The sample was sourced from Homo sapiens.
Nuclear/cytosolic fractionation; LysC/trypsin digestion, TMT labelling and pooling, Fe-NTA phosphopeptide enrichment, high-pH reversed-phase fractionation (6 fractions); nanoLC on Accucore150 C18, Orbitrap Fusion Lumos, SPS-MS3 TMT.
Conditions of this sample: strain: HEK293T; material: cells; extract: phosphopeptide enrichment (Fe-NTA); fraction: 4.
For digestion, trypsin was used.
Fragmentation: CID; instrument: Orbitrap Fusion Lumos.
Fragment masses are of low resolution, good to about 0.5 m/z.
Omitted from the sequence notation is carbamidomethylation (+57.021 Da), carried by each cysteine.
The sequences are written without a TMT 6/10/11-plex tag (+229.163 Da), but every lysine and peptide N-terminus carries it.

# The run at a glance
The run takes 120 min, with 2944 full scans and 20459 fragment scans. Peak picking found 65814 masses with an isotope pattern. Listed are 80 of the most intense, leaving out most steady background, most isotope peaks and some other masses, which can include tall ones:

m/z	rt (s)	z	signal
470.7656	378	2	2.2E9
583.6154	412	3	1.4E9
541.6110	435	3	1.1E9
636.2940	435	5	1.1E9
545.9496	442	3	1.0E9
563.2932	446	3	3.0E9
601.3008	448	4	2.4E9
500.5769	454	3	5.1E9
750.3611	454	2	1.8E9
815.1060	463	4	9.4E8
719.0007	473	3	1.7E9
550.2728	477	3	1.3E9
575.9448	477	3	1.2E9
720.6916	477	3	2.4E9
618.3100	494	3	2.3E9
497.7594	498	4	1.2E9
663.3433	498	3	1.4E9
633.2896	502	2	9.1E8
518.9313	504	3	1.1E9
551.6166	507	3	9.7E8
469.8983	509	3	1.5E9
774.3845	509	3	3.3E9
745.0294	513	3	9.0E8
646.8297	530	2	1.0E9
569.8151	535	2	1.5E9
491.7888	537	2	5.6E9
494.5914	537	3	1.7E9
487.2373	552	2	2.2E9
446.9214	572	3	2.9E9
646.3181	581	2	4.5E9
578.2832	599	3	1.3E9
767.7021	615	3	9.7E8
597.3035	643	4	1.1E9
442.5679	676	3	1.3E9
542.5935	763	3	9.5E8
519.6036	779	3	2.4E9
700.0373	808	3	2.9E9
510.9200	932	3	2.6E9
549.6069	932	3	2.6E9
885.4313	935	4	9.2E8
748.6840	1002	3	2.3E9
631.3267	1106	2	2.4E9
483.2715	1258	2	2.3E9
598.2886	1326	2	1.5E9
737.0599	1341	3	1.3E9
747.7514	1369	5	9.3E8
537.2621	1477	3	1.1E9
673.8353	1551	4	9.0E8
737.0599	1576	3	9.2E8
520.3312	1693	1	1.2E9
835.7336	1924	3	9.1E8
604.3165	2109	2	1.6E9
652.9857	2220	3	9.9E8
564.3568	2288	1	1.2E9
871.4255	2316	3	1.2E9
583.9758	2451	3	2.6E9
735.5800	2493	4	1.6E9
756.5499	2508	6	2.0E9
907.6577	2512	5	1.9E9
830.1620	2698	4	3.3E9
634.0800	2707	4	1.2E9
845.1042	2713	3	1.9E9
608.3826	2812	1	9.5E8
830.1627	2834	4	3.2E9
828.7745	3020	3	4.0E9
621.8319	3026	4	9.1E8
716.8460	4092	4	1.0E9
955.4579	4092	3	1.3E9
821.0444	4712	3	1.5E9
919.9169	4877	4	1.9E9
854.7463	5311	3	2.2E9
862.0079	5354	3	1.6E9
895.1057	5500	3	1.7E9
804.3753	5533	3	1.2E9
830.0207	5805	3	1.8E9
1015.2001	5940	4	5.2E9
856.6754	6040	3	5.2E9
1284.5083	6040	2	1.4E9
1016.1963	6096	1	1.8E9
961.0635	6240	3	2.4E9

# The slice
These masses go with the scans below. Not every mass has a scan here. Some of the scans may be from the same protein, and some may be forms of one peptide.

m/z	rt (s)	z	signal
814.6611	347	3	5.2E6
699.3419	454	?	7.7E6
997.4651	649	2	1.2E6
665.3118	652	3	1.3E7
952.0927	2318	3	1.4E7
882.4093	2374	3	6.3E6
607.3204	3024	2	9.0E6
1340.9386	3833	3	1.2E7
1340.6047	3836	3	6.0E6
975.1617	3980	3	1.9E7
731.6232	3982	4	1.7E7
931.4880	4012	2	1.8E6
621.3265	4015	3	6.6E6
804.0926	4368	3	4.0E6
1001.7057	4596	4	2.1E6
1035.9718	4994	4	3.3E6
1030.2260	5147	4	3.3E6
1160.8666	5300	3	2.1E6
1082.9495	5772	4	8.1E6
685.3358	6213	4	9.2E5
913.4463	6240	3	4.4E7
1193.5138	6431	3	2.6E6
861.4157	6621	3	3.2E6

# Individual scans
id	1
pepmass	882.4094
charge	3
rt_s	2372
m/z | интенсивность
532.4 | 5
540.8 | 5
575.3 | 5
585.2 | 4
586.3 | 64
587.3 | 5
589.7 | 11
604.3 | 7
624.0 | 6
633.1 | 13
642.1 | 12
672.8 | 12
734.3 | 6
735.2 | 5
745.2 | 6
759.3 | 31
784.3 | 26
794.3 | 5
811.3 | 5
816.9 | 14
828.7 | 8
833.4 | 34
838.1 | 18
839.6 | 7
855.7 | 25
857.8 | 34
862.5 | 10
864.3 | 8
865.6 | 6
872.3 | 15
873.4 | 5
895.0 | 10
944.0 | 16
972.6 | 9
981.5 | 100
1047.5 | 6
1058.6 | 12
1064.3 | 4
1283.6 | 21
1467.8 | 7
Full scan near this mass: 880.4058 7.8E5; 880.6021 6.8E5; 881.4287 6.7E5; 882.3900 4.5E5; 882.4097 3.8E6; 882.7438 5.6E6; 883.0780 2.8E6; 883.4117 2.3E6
Possible sequences: {"MRS(ph)PPGENPSPQGELPSPESSR": "90%"}
Source protein: Zinc finger protein 496 (ZNF496, Q96IT1)
Peak identities: 540.8 is b8-H3PO4++ | 575.3 is y5 | 586.3 is b3-H3PO4 | 587.3 is b3-H3PO4 13C | 589.7 is b8++ or b9-H3PO4++ | 633.1 is b10-H3PO4++ | 642.1 is y12++ | 734.3 is y14++ | 745.2 is b12-H3PO4++ | 759.3 is y7 | 794.3 is b12++ | 855.7 is y16++ | 872.3 is y8 | 873.4 is y8 13C | 895.0 is b15-H3PO4++ | 972.6 is y19-H2O++ | 981.5 is y19++ | 1047.5 is b7-NH3 | 1058.6 is y10 | 1283.6 is y12 | 1467.8 is y14

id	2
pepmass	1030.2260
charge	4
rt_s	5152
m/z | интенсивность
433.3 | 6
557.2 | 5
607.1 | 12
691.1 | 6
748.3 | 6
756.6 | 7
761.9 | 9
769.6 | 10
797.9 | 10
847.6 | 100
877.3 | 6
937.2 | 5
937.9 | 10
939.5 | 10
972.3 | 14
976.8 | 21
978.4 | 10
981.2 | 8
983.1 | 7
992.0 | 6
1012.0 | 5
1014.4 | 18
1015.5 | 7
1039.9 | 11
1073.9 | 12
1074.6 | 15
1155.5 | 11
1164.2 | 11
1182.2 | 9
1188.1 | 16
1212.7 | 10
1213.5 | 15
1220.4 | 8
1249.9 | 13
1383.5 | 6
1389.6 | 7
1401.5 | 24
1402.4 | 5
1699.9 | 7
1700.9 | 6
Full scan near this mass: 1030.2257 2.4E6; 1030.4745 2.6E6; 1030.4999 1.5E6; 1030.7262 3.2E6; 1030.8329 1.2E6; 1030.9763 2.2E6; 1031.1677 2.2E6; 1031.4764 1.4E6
Possible sequences: {"EAKPGAAEPEVGVPSSLS(ph)PSS(ph)PSSSWTETDVEER": "45%", "EAKPGAAEPEVGVPSSLS(ph)PS(ph)SPSSSWTETDVEER": "10%"}
Positional isomers that this scan does not fully resolve.
Source protein: 2',5'-phosphodiesterase 12 (PDE12, Q6L8Q7), if the peptide is right
Peak identities (top candidate): 433.3 is y3 | 607.1 is b8++ | 748.3 is y6 | 761.9 is y13++ | 769.6 is b11++ or b3-H2O | 797.9 is b12++ | 847.6 is b13++ | 877.3 is y7 | 939.5 is b15++ | 972.3 is y17-H3PO4++ | 978.4 is y8 | 983.1 is b16++ | 1012.0 is y17-H2O++ | 1039.9 is b17++ | 1074.6 is b18-H3PO4++ | 1155.5 is y20-H2O++ | 1212.7 is b8 | 1249.9 is b21-H3PO4++

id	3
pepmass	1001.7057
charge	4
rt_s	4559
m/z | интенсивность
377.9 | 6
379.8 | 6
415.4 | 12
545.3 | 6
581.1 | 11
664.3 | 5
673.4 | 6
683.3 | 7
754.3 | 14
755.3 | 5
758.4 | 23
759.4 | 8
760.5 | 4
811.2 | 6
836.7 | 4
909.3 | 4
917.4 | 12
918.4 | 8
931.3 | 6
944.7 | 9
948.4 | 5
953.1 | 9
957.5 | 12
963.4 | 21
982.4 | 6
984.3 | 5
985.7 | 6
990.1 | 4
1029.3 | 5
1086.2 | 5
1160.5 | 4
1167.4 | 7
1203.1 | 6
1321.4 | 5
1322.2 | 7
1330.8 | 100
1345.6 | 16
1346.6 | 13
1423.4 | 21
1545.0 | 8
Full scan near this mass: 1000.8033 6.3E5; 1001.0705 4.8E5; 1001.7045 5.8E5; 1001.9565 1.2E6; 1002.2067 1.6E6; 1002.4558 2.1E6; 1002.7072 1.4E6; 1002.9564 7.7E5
Possible sequences: {"GQPGNAYDGAGQPSAAYLSMSQGAVANANST(ph)PPPYER": "40%", "GQPGNAYDGAGQPSAAYLSMSQGAVANANS(ph)TPPPYER": "15%", "GQPGNAYDGAGQPSAAYLSMS(ph)QGAVANANSTPPPYER": "10%", "GQPGNAYDGAGQPS(ph)AAYLSMSQGAVANANSTPPPYER": "10%"}
Positional isomers that this scan does not fully resolve.
Source protein: RNA-binding protein 14 (RBM14, Q96PK6), if the peptide is right
Peak identities (top candidate): 379.8 is y6++ | 581.1 is b10++ | 683.3 is b5 | 754.3 is b6 | 755.3 is b6 13C | 758.4 is y6 | 759.4 is y6 13C | 917.4 is b7 | 918.4 is b7 13C | 985.7 is y18++ | 1160.5 is b10 | 1167.4 is y21++ | 1345.6 is b12 | 1346.6 is b12 13C

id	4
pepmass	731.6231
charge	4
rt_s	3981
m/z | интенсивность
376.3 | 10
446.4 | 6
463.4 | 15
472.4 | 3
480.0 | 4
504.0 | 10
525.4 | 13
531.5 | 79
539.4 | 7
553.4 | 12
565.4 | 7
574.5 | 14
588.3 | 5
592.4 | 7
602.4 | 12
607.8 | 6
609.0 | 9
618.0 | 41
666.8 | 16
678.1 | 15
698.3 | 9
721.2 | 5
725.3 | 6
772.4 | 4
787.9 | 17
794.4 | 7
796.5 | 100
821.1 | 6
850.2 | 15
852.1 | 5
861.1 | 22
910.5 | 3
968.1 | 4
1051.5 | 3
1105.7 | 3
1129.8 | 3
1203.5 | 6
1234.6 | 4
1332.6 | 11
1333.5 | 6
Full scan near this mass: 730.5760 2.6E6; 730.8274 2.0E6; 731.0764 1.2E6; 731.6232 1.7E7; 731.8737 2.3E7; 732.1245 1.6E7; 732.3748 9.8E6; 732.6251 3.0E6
Possible sequences: {"LEGPVS(ph)PDVEPGKEETEESK": "99%"}
Source protein: Histone-lysine N-methyltransferase 2D (KMT2D, O14686)
Peak identities: 376.3 is y1 | 463.4 is y2 | 472.4 is b2 | 504.0 is b8-H3PO4++ | 525.4 is y10-H2O+++ | 531.5 is y10+++ | 574.5 is y11+++ or y3-H2O | 592.4 is y3 | 602.4 is b9++ | 618.0 is b10-H3PO4++ | 666.8 is b10++ or b11-H3PO4++ | 678.1 is y14+++ | 721.2 is y4 | 725.3 is b5 | 787.9 is y10-NH3++ or y10-H2O++ | 794.4 is b6-H3PO4 | 796.5 is y10++ | 852.1 is y11-H2O++ | 861.1 is y11++ | 910.5 is y12++ | 968.1 is y13++ | 1105.7 is b9-H3PO4 | 1203.5 is b9 | 1234.6 is b10-H3PO4 | 1332.6 is b10 | 1333.5 is b10 13C

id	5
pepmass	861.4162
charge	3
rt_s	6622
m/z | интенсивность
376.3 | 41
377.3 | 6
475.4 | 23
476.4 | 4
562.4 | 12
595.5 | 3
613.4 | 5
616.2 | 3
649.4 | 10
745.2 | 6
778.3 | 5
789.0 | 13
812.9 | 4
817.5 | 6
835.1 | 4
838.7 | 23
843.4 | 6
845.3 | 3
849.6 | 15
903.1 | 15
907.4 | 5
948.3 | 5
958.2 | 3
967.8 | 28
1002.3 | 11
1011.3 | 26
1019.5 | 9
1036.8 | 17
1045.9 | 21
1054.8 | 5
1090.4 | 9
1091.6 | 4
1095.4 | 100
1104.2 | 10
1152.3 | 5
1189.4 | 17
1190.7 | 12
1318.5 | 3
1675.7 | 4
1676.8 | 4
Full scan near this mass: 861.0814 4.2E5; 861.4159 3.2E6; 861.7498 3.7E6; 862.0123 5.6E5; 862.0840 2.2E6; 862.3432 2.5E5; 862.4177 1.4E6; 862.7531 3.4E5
Possible sequences: {"GSMS(ph)YLAAVEEEVEESSVK": "35%", "GSMSY(ph)LAAVEEEVEESSVK": "35%", "GS(ph)MSYLAAVEEEVEESSVK": "30%"}
Positional isomers that this scan does not fully resolve.
Source protein: Nesprin-2 (SYNE2, Q8WXH0)
Peak identities (top candidate): 376.3 is y1 | 377.3 is y1 13C | 475.4 is y2 | 476.4 is y2 13C | 562.4 is y3 | 595.5 is b9++ | 649.4 is y4 | 778.3 is y5 | 789.0 is b12++ | 835.1 is b5 | 838.7 is b13++ | 903.1 is b14++ | 907.4 is y6 | 948.3 is b6 | 958.2 is b15-H2O++ | 967.8 is b15++ | 1011.3 is b16++ | 1019.5 is b7 | 1045.9 is b17-H2O++ or b17-NH3++ | 1090.4 is b8 | 1095.4 is b18-H2O++ | 1104.2 is b18++ | 1189.4 is b9 | 1318.5 is b10 | 1675.7 is b13 | 1676.8 is b13 13C

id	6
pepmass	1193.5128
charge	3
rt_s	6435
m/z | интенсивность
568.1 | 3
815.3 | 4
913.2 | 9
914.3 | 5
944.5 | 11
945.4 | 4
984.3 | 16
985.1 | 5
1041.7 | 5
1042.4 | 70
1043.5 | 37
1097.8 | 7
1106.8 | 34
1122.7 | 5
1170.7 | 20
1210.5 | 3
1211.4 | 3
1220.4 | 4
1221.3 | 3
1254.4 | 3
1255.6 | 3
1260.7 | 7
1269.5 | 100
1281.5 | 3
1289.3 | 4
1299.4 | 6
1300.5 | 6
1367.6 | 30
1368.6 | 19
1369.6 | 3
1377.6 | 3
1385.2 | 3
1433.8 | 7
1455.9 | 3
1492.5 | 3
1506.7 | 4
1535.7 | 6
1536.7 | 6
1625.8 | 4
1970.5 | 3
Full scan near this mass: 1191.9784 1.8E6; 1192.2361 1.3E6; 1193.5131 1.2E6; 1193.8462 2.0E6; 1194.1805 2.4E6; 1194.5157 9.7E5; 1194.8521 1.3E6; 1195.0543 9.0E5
Possible sequences: {"FAS(ph)AENIPDLPYDYSSSLESVADETS(ph)PER": "85%", "FAS(ph)AENIPDLPYDYSSSLESVADET(ph)SPER": "5%"}
Positional isomers that this scan does not fully resolve.
Source protein: Biotin--protein ligase (HLCS, P50747)
Peak identities (top candidate): 568.1 is y4 | 913.2 is y7 | 914.3 is y7 13C | 944.5 is b7-H3PO4 or b14-H2O++ | 984.3 is y8 | 985.1 is y8 13C | 1042.4 is b7 | 1043.5 is b7 13C | 1106.8 is y19++ | 1211.4 is y21-H2O++ | 1220.4 is y21++ | 1254.4 is b9 | 1269.5 is y22++ | 1281.5 is y11-H2O | 1299.4 is y11 | 1300.5 is y11 13C | 1367.6 is b10 | 1368.6 is b10 13C | 1433.8 is y26-H3PO4++

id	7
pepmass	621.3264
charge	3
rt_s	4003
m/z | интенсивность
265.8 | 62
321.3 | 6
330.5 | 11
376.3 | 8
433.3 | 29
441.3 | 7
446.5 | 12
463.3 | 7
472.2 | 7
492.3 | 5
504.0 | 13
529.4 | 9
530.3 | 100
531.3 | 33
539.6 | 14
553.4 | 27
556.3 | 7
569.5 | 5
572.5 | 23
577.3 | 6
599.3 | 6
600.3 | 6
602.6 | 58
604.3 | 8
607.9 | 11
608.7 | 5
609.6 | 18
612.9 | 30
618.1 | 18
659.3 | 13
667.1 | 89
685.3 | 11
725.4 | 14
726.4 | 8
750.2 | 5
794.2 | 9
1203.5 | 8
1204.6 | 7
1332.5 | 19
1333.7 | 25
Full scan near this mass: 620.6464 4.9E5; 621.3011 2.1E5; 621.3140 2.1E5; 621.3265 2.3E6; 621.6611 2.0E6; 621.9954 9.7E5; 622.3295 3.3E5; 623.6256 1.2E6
Relative to scan 4, this peptide measures about 1061.51 Da lighter. Shared peaks include scan 4's b2, b5, b9, b9++, b10 and y1. Shifted by that mass, divided by the ion's charge: that scan's y10++ to 265.8 (y3++ here).
Possible sequences: {"LEGPVS(ph)PDVEPGK": "99%"}
Source protein: Histone-lysine N-methyltransferase 2D (KMT2D, O14686)
Peak identities: 265.8 is y3++ | 376.3 is y1 | 433.3 is y2 | 446.5 is b7-H3PO4++ | 472.2 is b2 | 504.0 is b8-H3PO4++ | 529.4 is b3 | 530.3 is y3 | 531.3 is y3 13C | 553.4 is b9-H3PO4++ | 569.5 is y8++ | 602.6 is b9++ | 659.3 is y4 | 667.1 is b10++ or y10++ | 725.4 is b5 | 726.4 is b5 13C | 1203.5 is b9 | 1204.6 is b9 13C | 1332.5 is b10 | 1333.7 is y10

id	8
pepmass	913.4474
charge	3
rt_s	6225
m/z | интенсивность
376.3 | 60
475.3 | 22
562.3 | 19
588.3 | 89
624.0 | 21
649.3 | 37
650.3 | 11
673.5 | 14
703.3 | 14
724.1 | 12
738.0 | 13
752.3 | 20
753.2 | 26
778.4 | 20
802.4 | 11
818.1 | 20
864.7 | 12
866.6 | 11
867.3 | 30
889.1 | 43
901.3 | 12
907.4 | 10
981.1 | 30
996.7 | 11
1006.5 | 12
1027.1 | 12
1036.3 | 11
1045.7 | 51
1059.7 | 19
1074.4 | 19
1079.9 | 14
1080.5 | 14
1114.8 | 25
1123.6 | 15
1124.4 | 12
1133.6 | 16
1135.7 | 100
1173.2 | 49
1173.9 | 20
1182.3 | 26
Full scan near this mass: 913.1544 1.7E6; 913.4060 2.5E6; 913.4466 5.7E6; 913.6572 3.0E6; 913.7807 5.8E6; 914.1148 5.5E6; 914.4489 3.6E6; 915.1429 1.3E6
Possible sequences: {"RGSMSY(ph)LAAVEEEVEESSVK": "40%", "RGS(ph)MSYLAAVEEEVEESSVK": "30%", "RGSMS(ph)YLAAVEEEVEESSVK": "25%"}
Positional isomers that this scan does not fully resolve.
Source protein: Nesprin-2 (SYNE2, Q8WXH0)
Peak identities (top candidate): 376.3 is y1 | 475.3 is y2 | 562.3 is y3 | 588.3 is b8++ | 624.0 is b9++ | 649.3 is y4 | 650.3 is y4 13C | 673.5 is b10++ | 738.0 is b11++ or y11-H2O++ | 778.4 is y5 | 802.4 is b12++ | 818.1 is y13++ | 867.3 is b13++ | 981.1 is b15++ | 1006.5 is y7 | 1045.7 is b16++ | 1123.6 is b18-H2O++ | 1135.7 is y8 | 1173.2 is b19-H2O++ | 1182.3 is b19++

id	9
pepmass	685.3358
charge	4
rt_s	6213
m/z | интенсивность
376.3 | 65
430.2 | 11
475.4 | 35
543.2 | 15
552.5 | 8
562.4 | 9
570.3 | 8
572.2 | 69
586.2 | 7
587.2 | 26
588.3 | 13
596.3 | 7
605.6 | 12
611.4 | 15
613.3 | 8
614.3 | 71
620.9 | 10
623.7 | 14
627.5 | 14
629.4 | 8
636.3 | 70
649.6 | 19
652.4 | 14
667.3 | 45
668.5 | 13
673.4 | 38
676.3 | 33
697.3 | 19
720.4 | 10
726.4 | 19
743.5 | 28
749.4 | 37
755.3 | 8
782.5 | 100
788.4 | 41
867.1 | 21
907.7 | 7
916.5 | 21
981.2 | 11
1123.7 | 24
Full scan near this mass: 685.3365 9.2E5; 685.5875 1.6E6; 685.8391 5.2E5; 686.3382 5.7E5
Possible sequences: {"RGSMSY(ph)LAAVEEEVEESSVK": "90%"}
Source protein: Nesprin-2 (SYNE2, Q8WXH0)
Peak identities: 376.3 is y1 | 475.4 is y2 | 562.4 is y3 | 649.6 is y4 | 673.4 is b10++ | 697.3 is y10++ | 720.4 is a5 | 782.5 is y12++ | 867.1 is b13++ | 916.5 is b14++ | 981.2 is b15++ | 1123.7 is b18-H2O++

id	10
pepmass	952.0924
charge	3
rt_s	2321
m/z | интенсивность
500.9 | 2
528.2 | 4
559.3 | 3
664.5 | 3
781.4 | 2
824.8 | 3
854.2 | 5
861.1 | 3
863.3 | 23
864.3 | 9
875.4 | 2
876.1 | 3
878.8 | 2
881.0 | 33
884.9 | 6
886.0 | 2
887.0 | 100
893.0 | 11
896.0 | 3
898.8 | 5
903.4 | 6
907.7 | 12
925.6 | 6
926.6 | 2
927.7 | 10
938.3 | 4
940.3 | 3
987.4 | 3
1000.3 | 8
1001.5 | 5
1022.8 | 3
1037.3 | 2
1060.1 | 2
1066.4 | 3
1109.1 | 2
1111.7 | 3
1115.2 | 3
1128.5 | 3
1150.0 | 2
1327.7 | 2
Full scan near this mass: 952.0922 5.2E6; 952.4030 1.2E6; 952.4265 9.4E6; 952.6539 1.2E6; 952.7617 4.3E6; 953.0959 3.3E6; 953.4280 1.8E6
Possible sequences: {"TQS(ph)S(ph)ASLAASYAAQQHPQAAASYR": "30%", "TQS(ph)SAS(ph)LAASYAAQQHPQAAASYR": "20%", "T(ph)QSS(ph)ASLAASYAAQQHPQAAASYR": "10%", "T(ph)QSSAS(ph)LAASYAAQQHPQAAASYR": "5%"}
Positional isomers that this scan does not fully resolve.
Source protein: RNA-binding protein 14 (RBM14, Q96PK6), if the peptide is right
Peak identities (top candidate): 528.2 is b3-H3PO4 | 781.4 is y14++ | 824.8 is y15++ | 863.3 is y8 | 878.8 is b15-H3PO4++ | 887.0 is y17-H2O++ | 896.0 is y17++ | 927.7 is b15++ | 1000.3 is y9 | 1001.5 is y9 13C | 1037.3 is b8-H3PO4 | 1060.1 is b18-H3PO4++ | 1109.1 is b18++ | 1115.2 is y21++ | 1128.5 is y10 | 1327.7 is y12

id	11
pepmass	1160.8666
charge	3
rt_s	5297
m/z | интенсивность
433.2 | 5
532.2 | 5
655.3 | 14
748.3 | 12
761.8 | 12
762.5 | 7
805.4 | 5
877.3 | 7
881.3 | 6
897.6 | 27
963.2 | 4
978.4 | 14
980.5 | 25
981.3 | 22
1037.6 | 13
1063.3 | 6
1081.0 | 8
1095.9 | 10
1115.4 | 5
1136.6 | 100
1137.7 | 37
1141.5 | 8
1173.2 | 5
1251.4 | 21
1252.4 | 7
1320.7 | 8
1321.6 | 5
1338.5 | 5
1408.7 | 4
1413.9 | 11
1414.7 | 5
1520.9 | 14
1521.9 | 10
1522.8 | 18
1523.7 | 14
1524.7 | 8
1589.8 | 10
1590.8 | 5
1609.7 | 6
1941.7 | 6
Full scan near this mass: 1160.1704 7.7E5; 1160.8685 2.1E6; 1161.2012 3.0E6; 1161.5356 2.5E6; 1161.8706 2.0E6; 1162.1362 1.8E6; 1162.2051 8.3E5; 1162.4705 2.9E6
Possible sequences: {"PGAAEPEVGVPSSLS(ph)PSSPSSSWTETDVEER": "80%", "PGAAEPEVGVPSS(ph)LSPSSPSSSWTETDVEER": "5%", "PGAAEPEVGVPSSLSPS(ph)SPSSSWTETDVEER": "5%"}
Positional isomers that this scan does not fully resolve.
Source protein: 2',5'-phosphodiesterase 12 (PDE12, Q6L8Q7)
Peak identities (top candidate): 433.2 is y3 | 532.2 is y4 | 655.3 is b5 | 748.3 is y6 | 761.8 is y13++ | 805.4 is y14++ | 877.3 is y7 | 881.3 is b7 | 897.6 is y16++ | 978.4 is y8 | 980.5 is b8 | 1037.6 is b9 or y18++ | 1081.0 is y19++ | 1136.6 is b10 | 1137.7 is b10 13C | 1173.2 is y21++ | 1251.4 is y10 or y23++ | 1320.7 is b12 | 1338.5 is y11 | 1413.9 is y26++ | 1520.9 is b14 | 1521.9 is b14 13C | 1522.8 is y13 | 1523.7 is y13 13C | 1609.7 is y14

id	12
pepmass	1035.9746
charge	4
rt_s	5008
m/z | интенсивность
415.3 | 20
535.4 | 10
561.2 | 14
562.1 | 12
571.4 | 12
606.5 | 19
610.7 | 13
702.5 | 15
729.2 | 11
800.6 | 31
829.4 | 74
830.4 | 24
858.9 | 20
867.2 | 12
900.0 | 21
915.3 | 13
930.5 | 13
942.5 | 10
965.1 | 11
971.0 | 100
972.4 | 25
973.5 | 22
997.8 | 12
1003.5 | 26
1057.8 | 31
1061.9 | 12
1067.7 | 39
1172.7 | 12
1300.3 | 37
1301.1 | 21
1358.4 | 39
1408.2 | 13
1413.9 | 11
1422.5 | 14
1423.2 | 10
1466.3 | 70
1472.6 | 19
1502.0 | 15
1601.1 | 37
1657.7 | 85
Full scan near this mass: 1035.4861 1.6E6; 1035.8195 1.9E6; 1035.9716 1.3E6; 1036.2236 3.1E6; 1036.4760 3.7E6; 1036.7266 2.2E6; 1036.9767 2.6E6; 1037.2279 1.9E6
Possible sequences: {"DSEPAADGPAASEDPSATESDLPNPHVGEVSVLSSGS(ph)PR": "50%", "DSEPAADGPAASEDPSATESDLPNPHVGEVSVLS(ph)SGSPR": "15%", "DSEPAADGPAASEDPSATESDLPNPHVGEVSVLSS(ph)GSPR": "15%", "DSEPAADGPAASEDPSATESDLPNPHVGEVS(ph)VLSSGSPR": "5%"}
Positional isomers that this scan does not fully resolve.
Source protein: Histone-lysine N-methyltransferase 2D (KMT2D, O14686)
Peak identities (top candidate): 561.2 is b3 | 606.5 is b11++ | 729.2 is b5 | 800.6 is b6 | 867.2 is y25+++ | 915.3 is b7 | 965.1 is y19-H3PO4++ | 972.4 is b8 | 1057.8 is b20++ or y20++ | 1172.7 is y22++ | 1300.3 is y25++ | 1422.5 is y27++ | 1472.6 is b28++ or y14-H2O | 1657.7 is y34-H3PO4++

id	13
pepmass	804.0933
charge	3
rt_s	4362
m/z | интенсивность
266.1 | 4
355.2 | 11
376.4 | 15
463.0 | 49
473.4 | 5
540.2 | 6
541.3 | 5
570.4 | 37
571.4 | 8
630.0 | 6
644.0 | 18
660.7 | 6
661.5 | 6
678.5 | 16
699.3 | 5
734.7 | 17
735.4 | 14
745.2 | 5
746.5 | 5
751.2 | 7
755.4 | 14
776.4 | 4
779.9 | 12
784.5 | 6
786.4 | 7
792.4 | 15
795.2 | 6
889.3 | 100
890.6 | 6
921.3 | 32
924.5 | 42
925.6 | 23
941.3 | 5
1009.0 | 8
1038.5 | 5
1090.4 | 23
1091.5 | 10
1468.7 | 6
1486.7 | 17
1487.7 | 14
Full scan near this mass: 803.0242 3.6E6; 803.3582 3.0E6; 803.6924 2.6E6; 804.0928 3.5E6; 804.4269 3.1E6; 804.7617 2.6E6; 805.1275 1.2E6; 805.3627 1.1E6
Possible sequences: {"STT(ph)PPPAEPVSLPQEPPK": "60%", "ST(ph)TPPPAEPVSLPQEPPK": "20%", "S(ph)TTPPPAEPVSLPQEPPK": "10%"}
Positional isomers that this scan does not fully resolve.
Source protein: Ras GTPase-activating protein-binding protein 2 (G3BP2, Q9UN86)
Peak identities (top candidate): 376.4 is y1 | 463.0 is y6++ | 473.4 is y2 | 570.4 is y3 | 571.4 is y3 13C | 644.0 is b10++ | 678.5 is b11-H2O++ or b4-H2O | 699.3 is y4 | 734.7 is b12-H2O++ | 792.4 is b6-H3PO4 or b13++ | 890.6 is b6 | 921.3 is b15++ | 924.5 is y6 | 925.6 is y6 13C | 1009.0 is b17-H2O++ | 1038.5 is y17-H2O++ | 1090.4 is b8 | 1091.5 is b8 13C | 1468.7 is b12-H2O | 1486.7 is b12 | 1487.7 is b12 13C

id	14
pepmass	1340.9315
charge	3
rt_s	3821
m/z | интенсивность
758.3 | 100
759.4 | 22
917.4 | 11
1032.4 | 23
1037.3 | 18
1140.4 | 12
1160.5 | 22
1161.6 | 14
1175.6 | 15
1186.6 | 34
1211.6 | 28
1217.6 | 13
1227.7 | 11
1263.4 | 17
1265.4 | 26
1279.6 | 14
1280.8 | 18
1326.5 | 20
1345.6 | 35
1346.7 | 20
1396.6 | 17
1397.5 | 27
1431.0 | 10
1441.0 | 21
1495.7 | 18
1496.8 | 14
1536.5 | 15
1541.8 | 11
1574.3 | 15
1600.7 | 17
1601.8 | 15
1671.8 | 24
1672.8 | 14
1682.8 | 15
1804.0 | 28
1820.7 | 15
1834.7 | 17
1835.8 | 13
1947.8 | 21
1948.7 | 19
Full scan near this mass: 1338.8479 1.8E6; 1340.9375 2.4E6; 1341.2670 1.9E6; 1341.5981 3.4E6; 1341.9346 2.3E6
Possible sequences: {"GQPGNAYDGAGQPSAAYLSM(ox)SQGAVAN(deam)ANS(ph)TPPPYER": "50%", "GQPGNAYDGAGQPSAAYLSM(ox)SQGAVANANST(ph)PPPYER selected as M+1": "15%", "GQPGNAYDGAGQPSAAYLSM(ox)SQGAVANANS(ph)TPPPYER selected as M+1": "10%", "GQPGNAYDGAGQPSAAYLSM(ox)SQ(deam)GAVANANS(ph)TPPPYER": "5%"}
Source protein: RNA-binding protein 14 (RBM14, Q96PK6), if the peptide is right
Peak identities (top candidate): 758.3 is y6 | 759.4 is y6 13C | 917.4 is b7 | 1032.4 is b8 | 1037.3 is y19++ | 1140.4 is y9 | 1160.5 is b10 | 1161.6 is b10 13C | 1175.6 is y21++ | 1211.6 is y10 | 1217.6 is b11 | 1227.7 is b23++ | 1263.4 is b24++ | 1326.5 is y11 | 1345.6 is b12 | 1346.7 is b12 13C | 1396.6 is b27-H2O++ | 1397.5 is y12 | 1431.0 is y27++ | 1441.0 is b28++ | 1600.7 is b15 | 1601.8 is b15 13C | 1671.8 is b16 | 1672.8 is b16 13C | 1804.0 is y35++ | 1834.7 is b17 | 1835.8 is b17 13C

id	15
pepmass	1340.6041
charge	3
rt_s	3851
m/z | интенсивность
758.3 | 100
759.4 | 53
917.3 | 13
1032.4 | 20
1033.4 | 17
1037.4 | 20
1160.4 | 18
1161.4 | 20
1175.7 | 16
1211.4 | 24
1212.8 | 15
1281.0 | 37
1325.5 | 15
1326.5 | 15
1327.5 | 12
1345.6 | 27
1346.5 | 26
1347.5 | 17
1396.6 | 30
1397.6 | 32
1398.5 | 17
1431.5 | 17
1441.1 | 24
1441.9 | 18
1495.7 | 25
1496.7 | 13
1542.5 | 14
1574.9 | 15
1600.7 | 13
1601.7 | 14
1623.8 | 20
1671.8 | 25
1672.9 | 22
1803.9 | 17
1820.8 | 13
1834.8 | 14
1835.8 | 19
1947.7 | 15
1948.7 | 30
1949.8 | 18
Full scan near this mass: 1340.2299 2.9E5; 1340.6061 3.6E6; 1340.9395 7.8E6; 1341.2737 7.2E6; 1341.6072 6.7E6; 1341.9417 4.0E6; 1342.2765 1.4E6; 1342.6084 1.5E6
Possible sequences: {"GQPGNAYDGAGQPSAAYLSM(ox)SQGAVANANST(ph)PPPYER": "55%", "GQPGNAYDGAGQPSAAYLSM(ox)SQGAVANANS(ph)TPPPYER": "30%"}
Positional isomers that this scan does not fully resolve.
Source protein: RNA-binding protein 14 (RBM14, Q96PK6)
Peak identities (top candidate): 758.3 is y6 | 759.4 is y6 13C | 917.3 is b7 | 1032.4 is b8 | 1033.4 is b8 13C | 1037.4 is y19++ | 1160.4 is b10 | 1161.4 is y22-H3PO4++ | 1211.4 is y10 | 1281.0 is y24-H2O++ or y24-NH3++ | 1325.5 is y11 | 1326.5 is y11 13C | 1345.6 is b12 | 1346.5 is b12 13C | 1396.6 is y12 | 1397.6 is y13-H3PO4 | 1398.5 is y13-H3PO4 13C | 1441.1 is b28++ | 1495.7 is y13 | 1496.7 is y13 13C | 1600.7 is b15 | 1601.7 is b15 13C | 1623.8 is y15 | 1671.8 is b16 | 1672.9 is b16 13C | 1820.8 is y17-H2O | 1834.8 is b17 | 1835.8 is b17 13C

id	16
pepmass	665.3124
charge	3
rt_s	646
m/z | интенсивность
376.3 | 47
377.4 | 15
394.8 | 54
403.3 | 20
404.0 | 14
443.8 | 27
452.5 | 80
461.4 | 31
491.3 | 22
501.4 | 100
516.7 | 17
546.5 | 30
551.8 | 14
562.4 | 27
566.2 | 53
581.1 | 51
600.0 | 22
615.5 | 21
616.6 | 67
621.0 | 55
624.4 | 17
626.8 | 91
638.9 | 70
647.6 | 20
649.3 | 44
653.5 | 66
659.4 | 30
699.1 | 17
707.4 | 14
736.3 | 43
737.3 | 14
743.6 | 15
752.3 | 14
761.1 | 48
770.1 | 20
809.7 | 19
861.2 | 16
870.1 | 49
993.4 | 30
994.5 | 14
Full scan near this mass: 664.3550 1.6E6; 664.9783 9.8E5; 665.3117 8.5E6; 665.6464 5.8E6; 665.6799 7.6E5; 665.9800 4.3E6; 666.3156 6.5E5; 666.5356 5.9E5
Possible sequences: {"FARS(ph)DDEQSSADK": "99%"}
Source protein: Aryl hydrocarbon receptor nuclear translocator (ARNT, P27540)
Peak identities: 376.3 is y1 | 377.4 is y1 13C | 394.8 is b5-H3PO4++ | 443.8 is b5++ | 452.5 is b6-H3PO4++ | 491.3 is y2 | 501.4 is b6++ | 516.7 is b7-H3PO4++ | 562.4 is y3 | 566.2 is b7++ | 581.1 is b8-H3PO4++ | 624.4 is b9-H3PO4++ | 649.3 is y4 | 659.4 is precursor-H2O+++ | 736.3 is y5 | 737.3 is y5 13C | 752.3 is b11++ | 761.1 is b12-H3PO4++ | 809.7 is b12++ or y12++ | 993.4 is y7 | 994.5 is y7 13C

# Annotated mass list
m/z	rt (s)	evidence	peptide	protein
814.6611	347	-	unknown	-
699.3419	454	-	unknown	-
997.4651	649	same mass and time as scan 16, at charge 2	FARS(ph)DDEQSSADK	ARNT
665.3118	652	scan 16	FARS(ph)DDEQSSADK	ARNT
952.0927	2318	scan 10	TQS(ph)S(ph)ASLAASYAAQQHPQAAASYR (only a guess)	RBM14, if the peptide is right
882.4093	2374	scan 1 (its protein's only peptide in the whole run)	MRS(ph)PPGENPSPQGELPSPESSR	ZNF496 (rests on one peptide)
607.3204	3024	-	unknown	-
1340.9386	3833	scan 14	GQPGNAYDGAGQPSAAYLSM(ox)SQGAVAN(deam)ANS(ph)TPPPYER (uncertain)	RBM14, if the peptide is right
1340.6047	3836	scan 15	GQPGNAYDGAGQPSAAYLSM(ox)SQGAVANANST(ph)PPPYER (site uncertain)	RBM14
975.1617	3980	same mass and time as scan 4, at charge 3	LEGPVS(ph)PDVEPGKEETEESK	KMT2D
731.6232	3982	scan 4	LEGPVS(ph)PDVEPGKEETEESK	KMT2D
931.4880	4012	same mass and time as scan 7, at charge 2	LEGPVS(ph)PDVEPGK	KMT2D
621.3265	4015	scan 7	LEGPVS(ph)PDVEPGK	KMT2D
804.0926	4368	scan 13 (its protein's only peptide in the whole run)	STT(ph)PPPAEPVSLPQEPPK (site uncertain)	G3BP2 (rests on one peptide)
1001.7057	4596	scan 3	GQPGNAYDGAGQPSAAYLSMSQGAVANANST(ph)PPPYER (only a guess)	RBM14, if the peptide is right
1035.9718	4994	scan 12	DSEPAADGPAASEDPSATESDLPNPHVGEVSVLSSGS(ph)PR (site uncertain)	KMT2D
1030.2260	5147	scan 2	EAKPGAAEPEVGVPSSLS(ph)PSS(ph)PSSSWTETDVEER (only a guess)	PDE12, if the peptide is right
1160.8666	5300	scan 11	PGAAEPEVGVPSSLS(ph)PSSPSSSWTETDVEER (site uncertain)	PDE12
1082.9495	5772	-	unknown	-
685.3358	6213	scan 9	RGSMSY(ph)LAAVEEEVEESSVK	SYNE2
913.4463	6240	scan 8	RGSMSY(ph)LAAVEEEVEESSVK (site uncertain)	SYNE2
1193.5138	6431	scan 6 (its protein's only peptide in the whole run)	FAS(ph)AENIPDLPYDYSSSLESVADETS(ph)PER (site uncertain)	HLCS (rests on one peptide)
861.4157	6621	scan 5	GSMS(ph)YLAAVEEEVEESSVK (site uncertain)	SYNE2

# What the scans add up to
- Scans 4, 7 and 12: 3 peptides of Histone-lysine N-methyltransferase 2D (KMT2D, O14686). These scans cover residues 12-50 and 1666-1685 of its 5537 residues.
- Scans 5, 8 and 9: 2 peptides of Nesprin-2 (SYNE2, Q8WXH0). These scans cover residues 4106-4125 of its 6885 residues.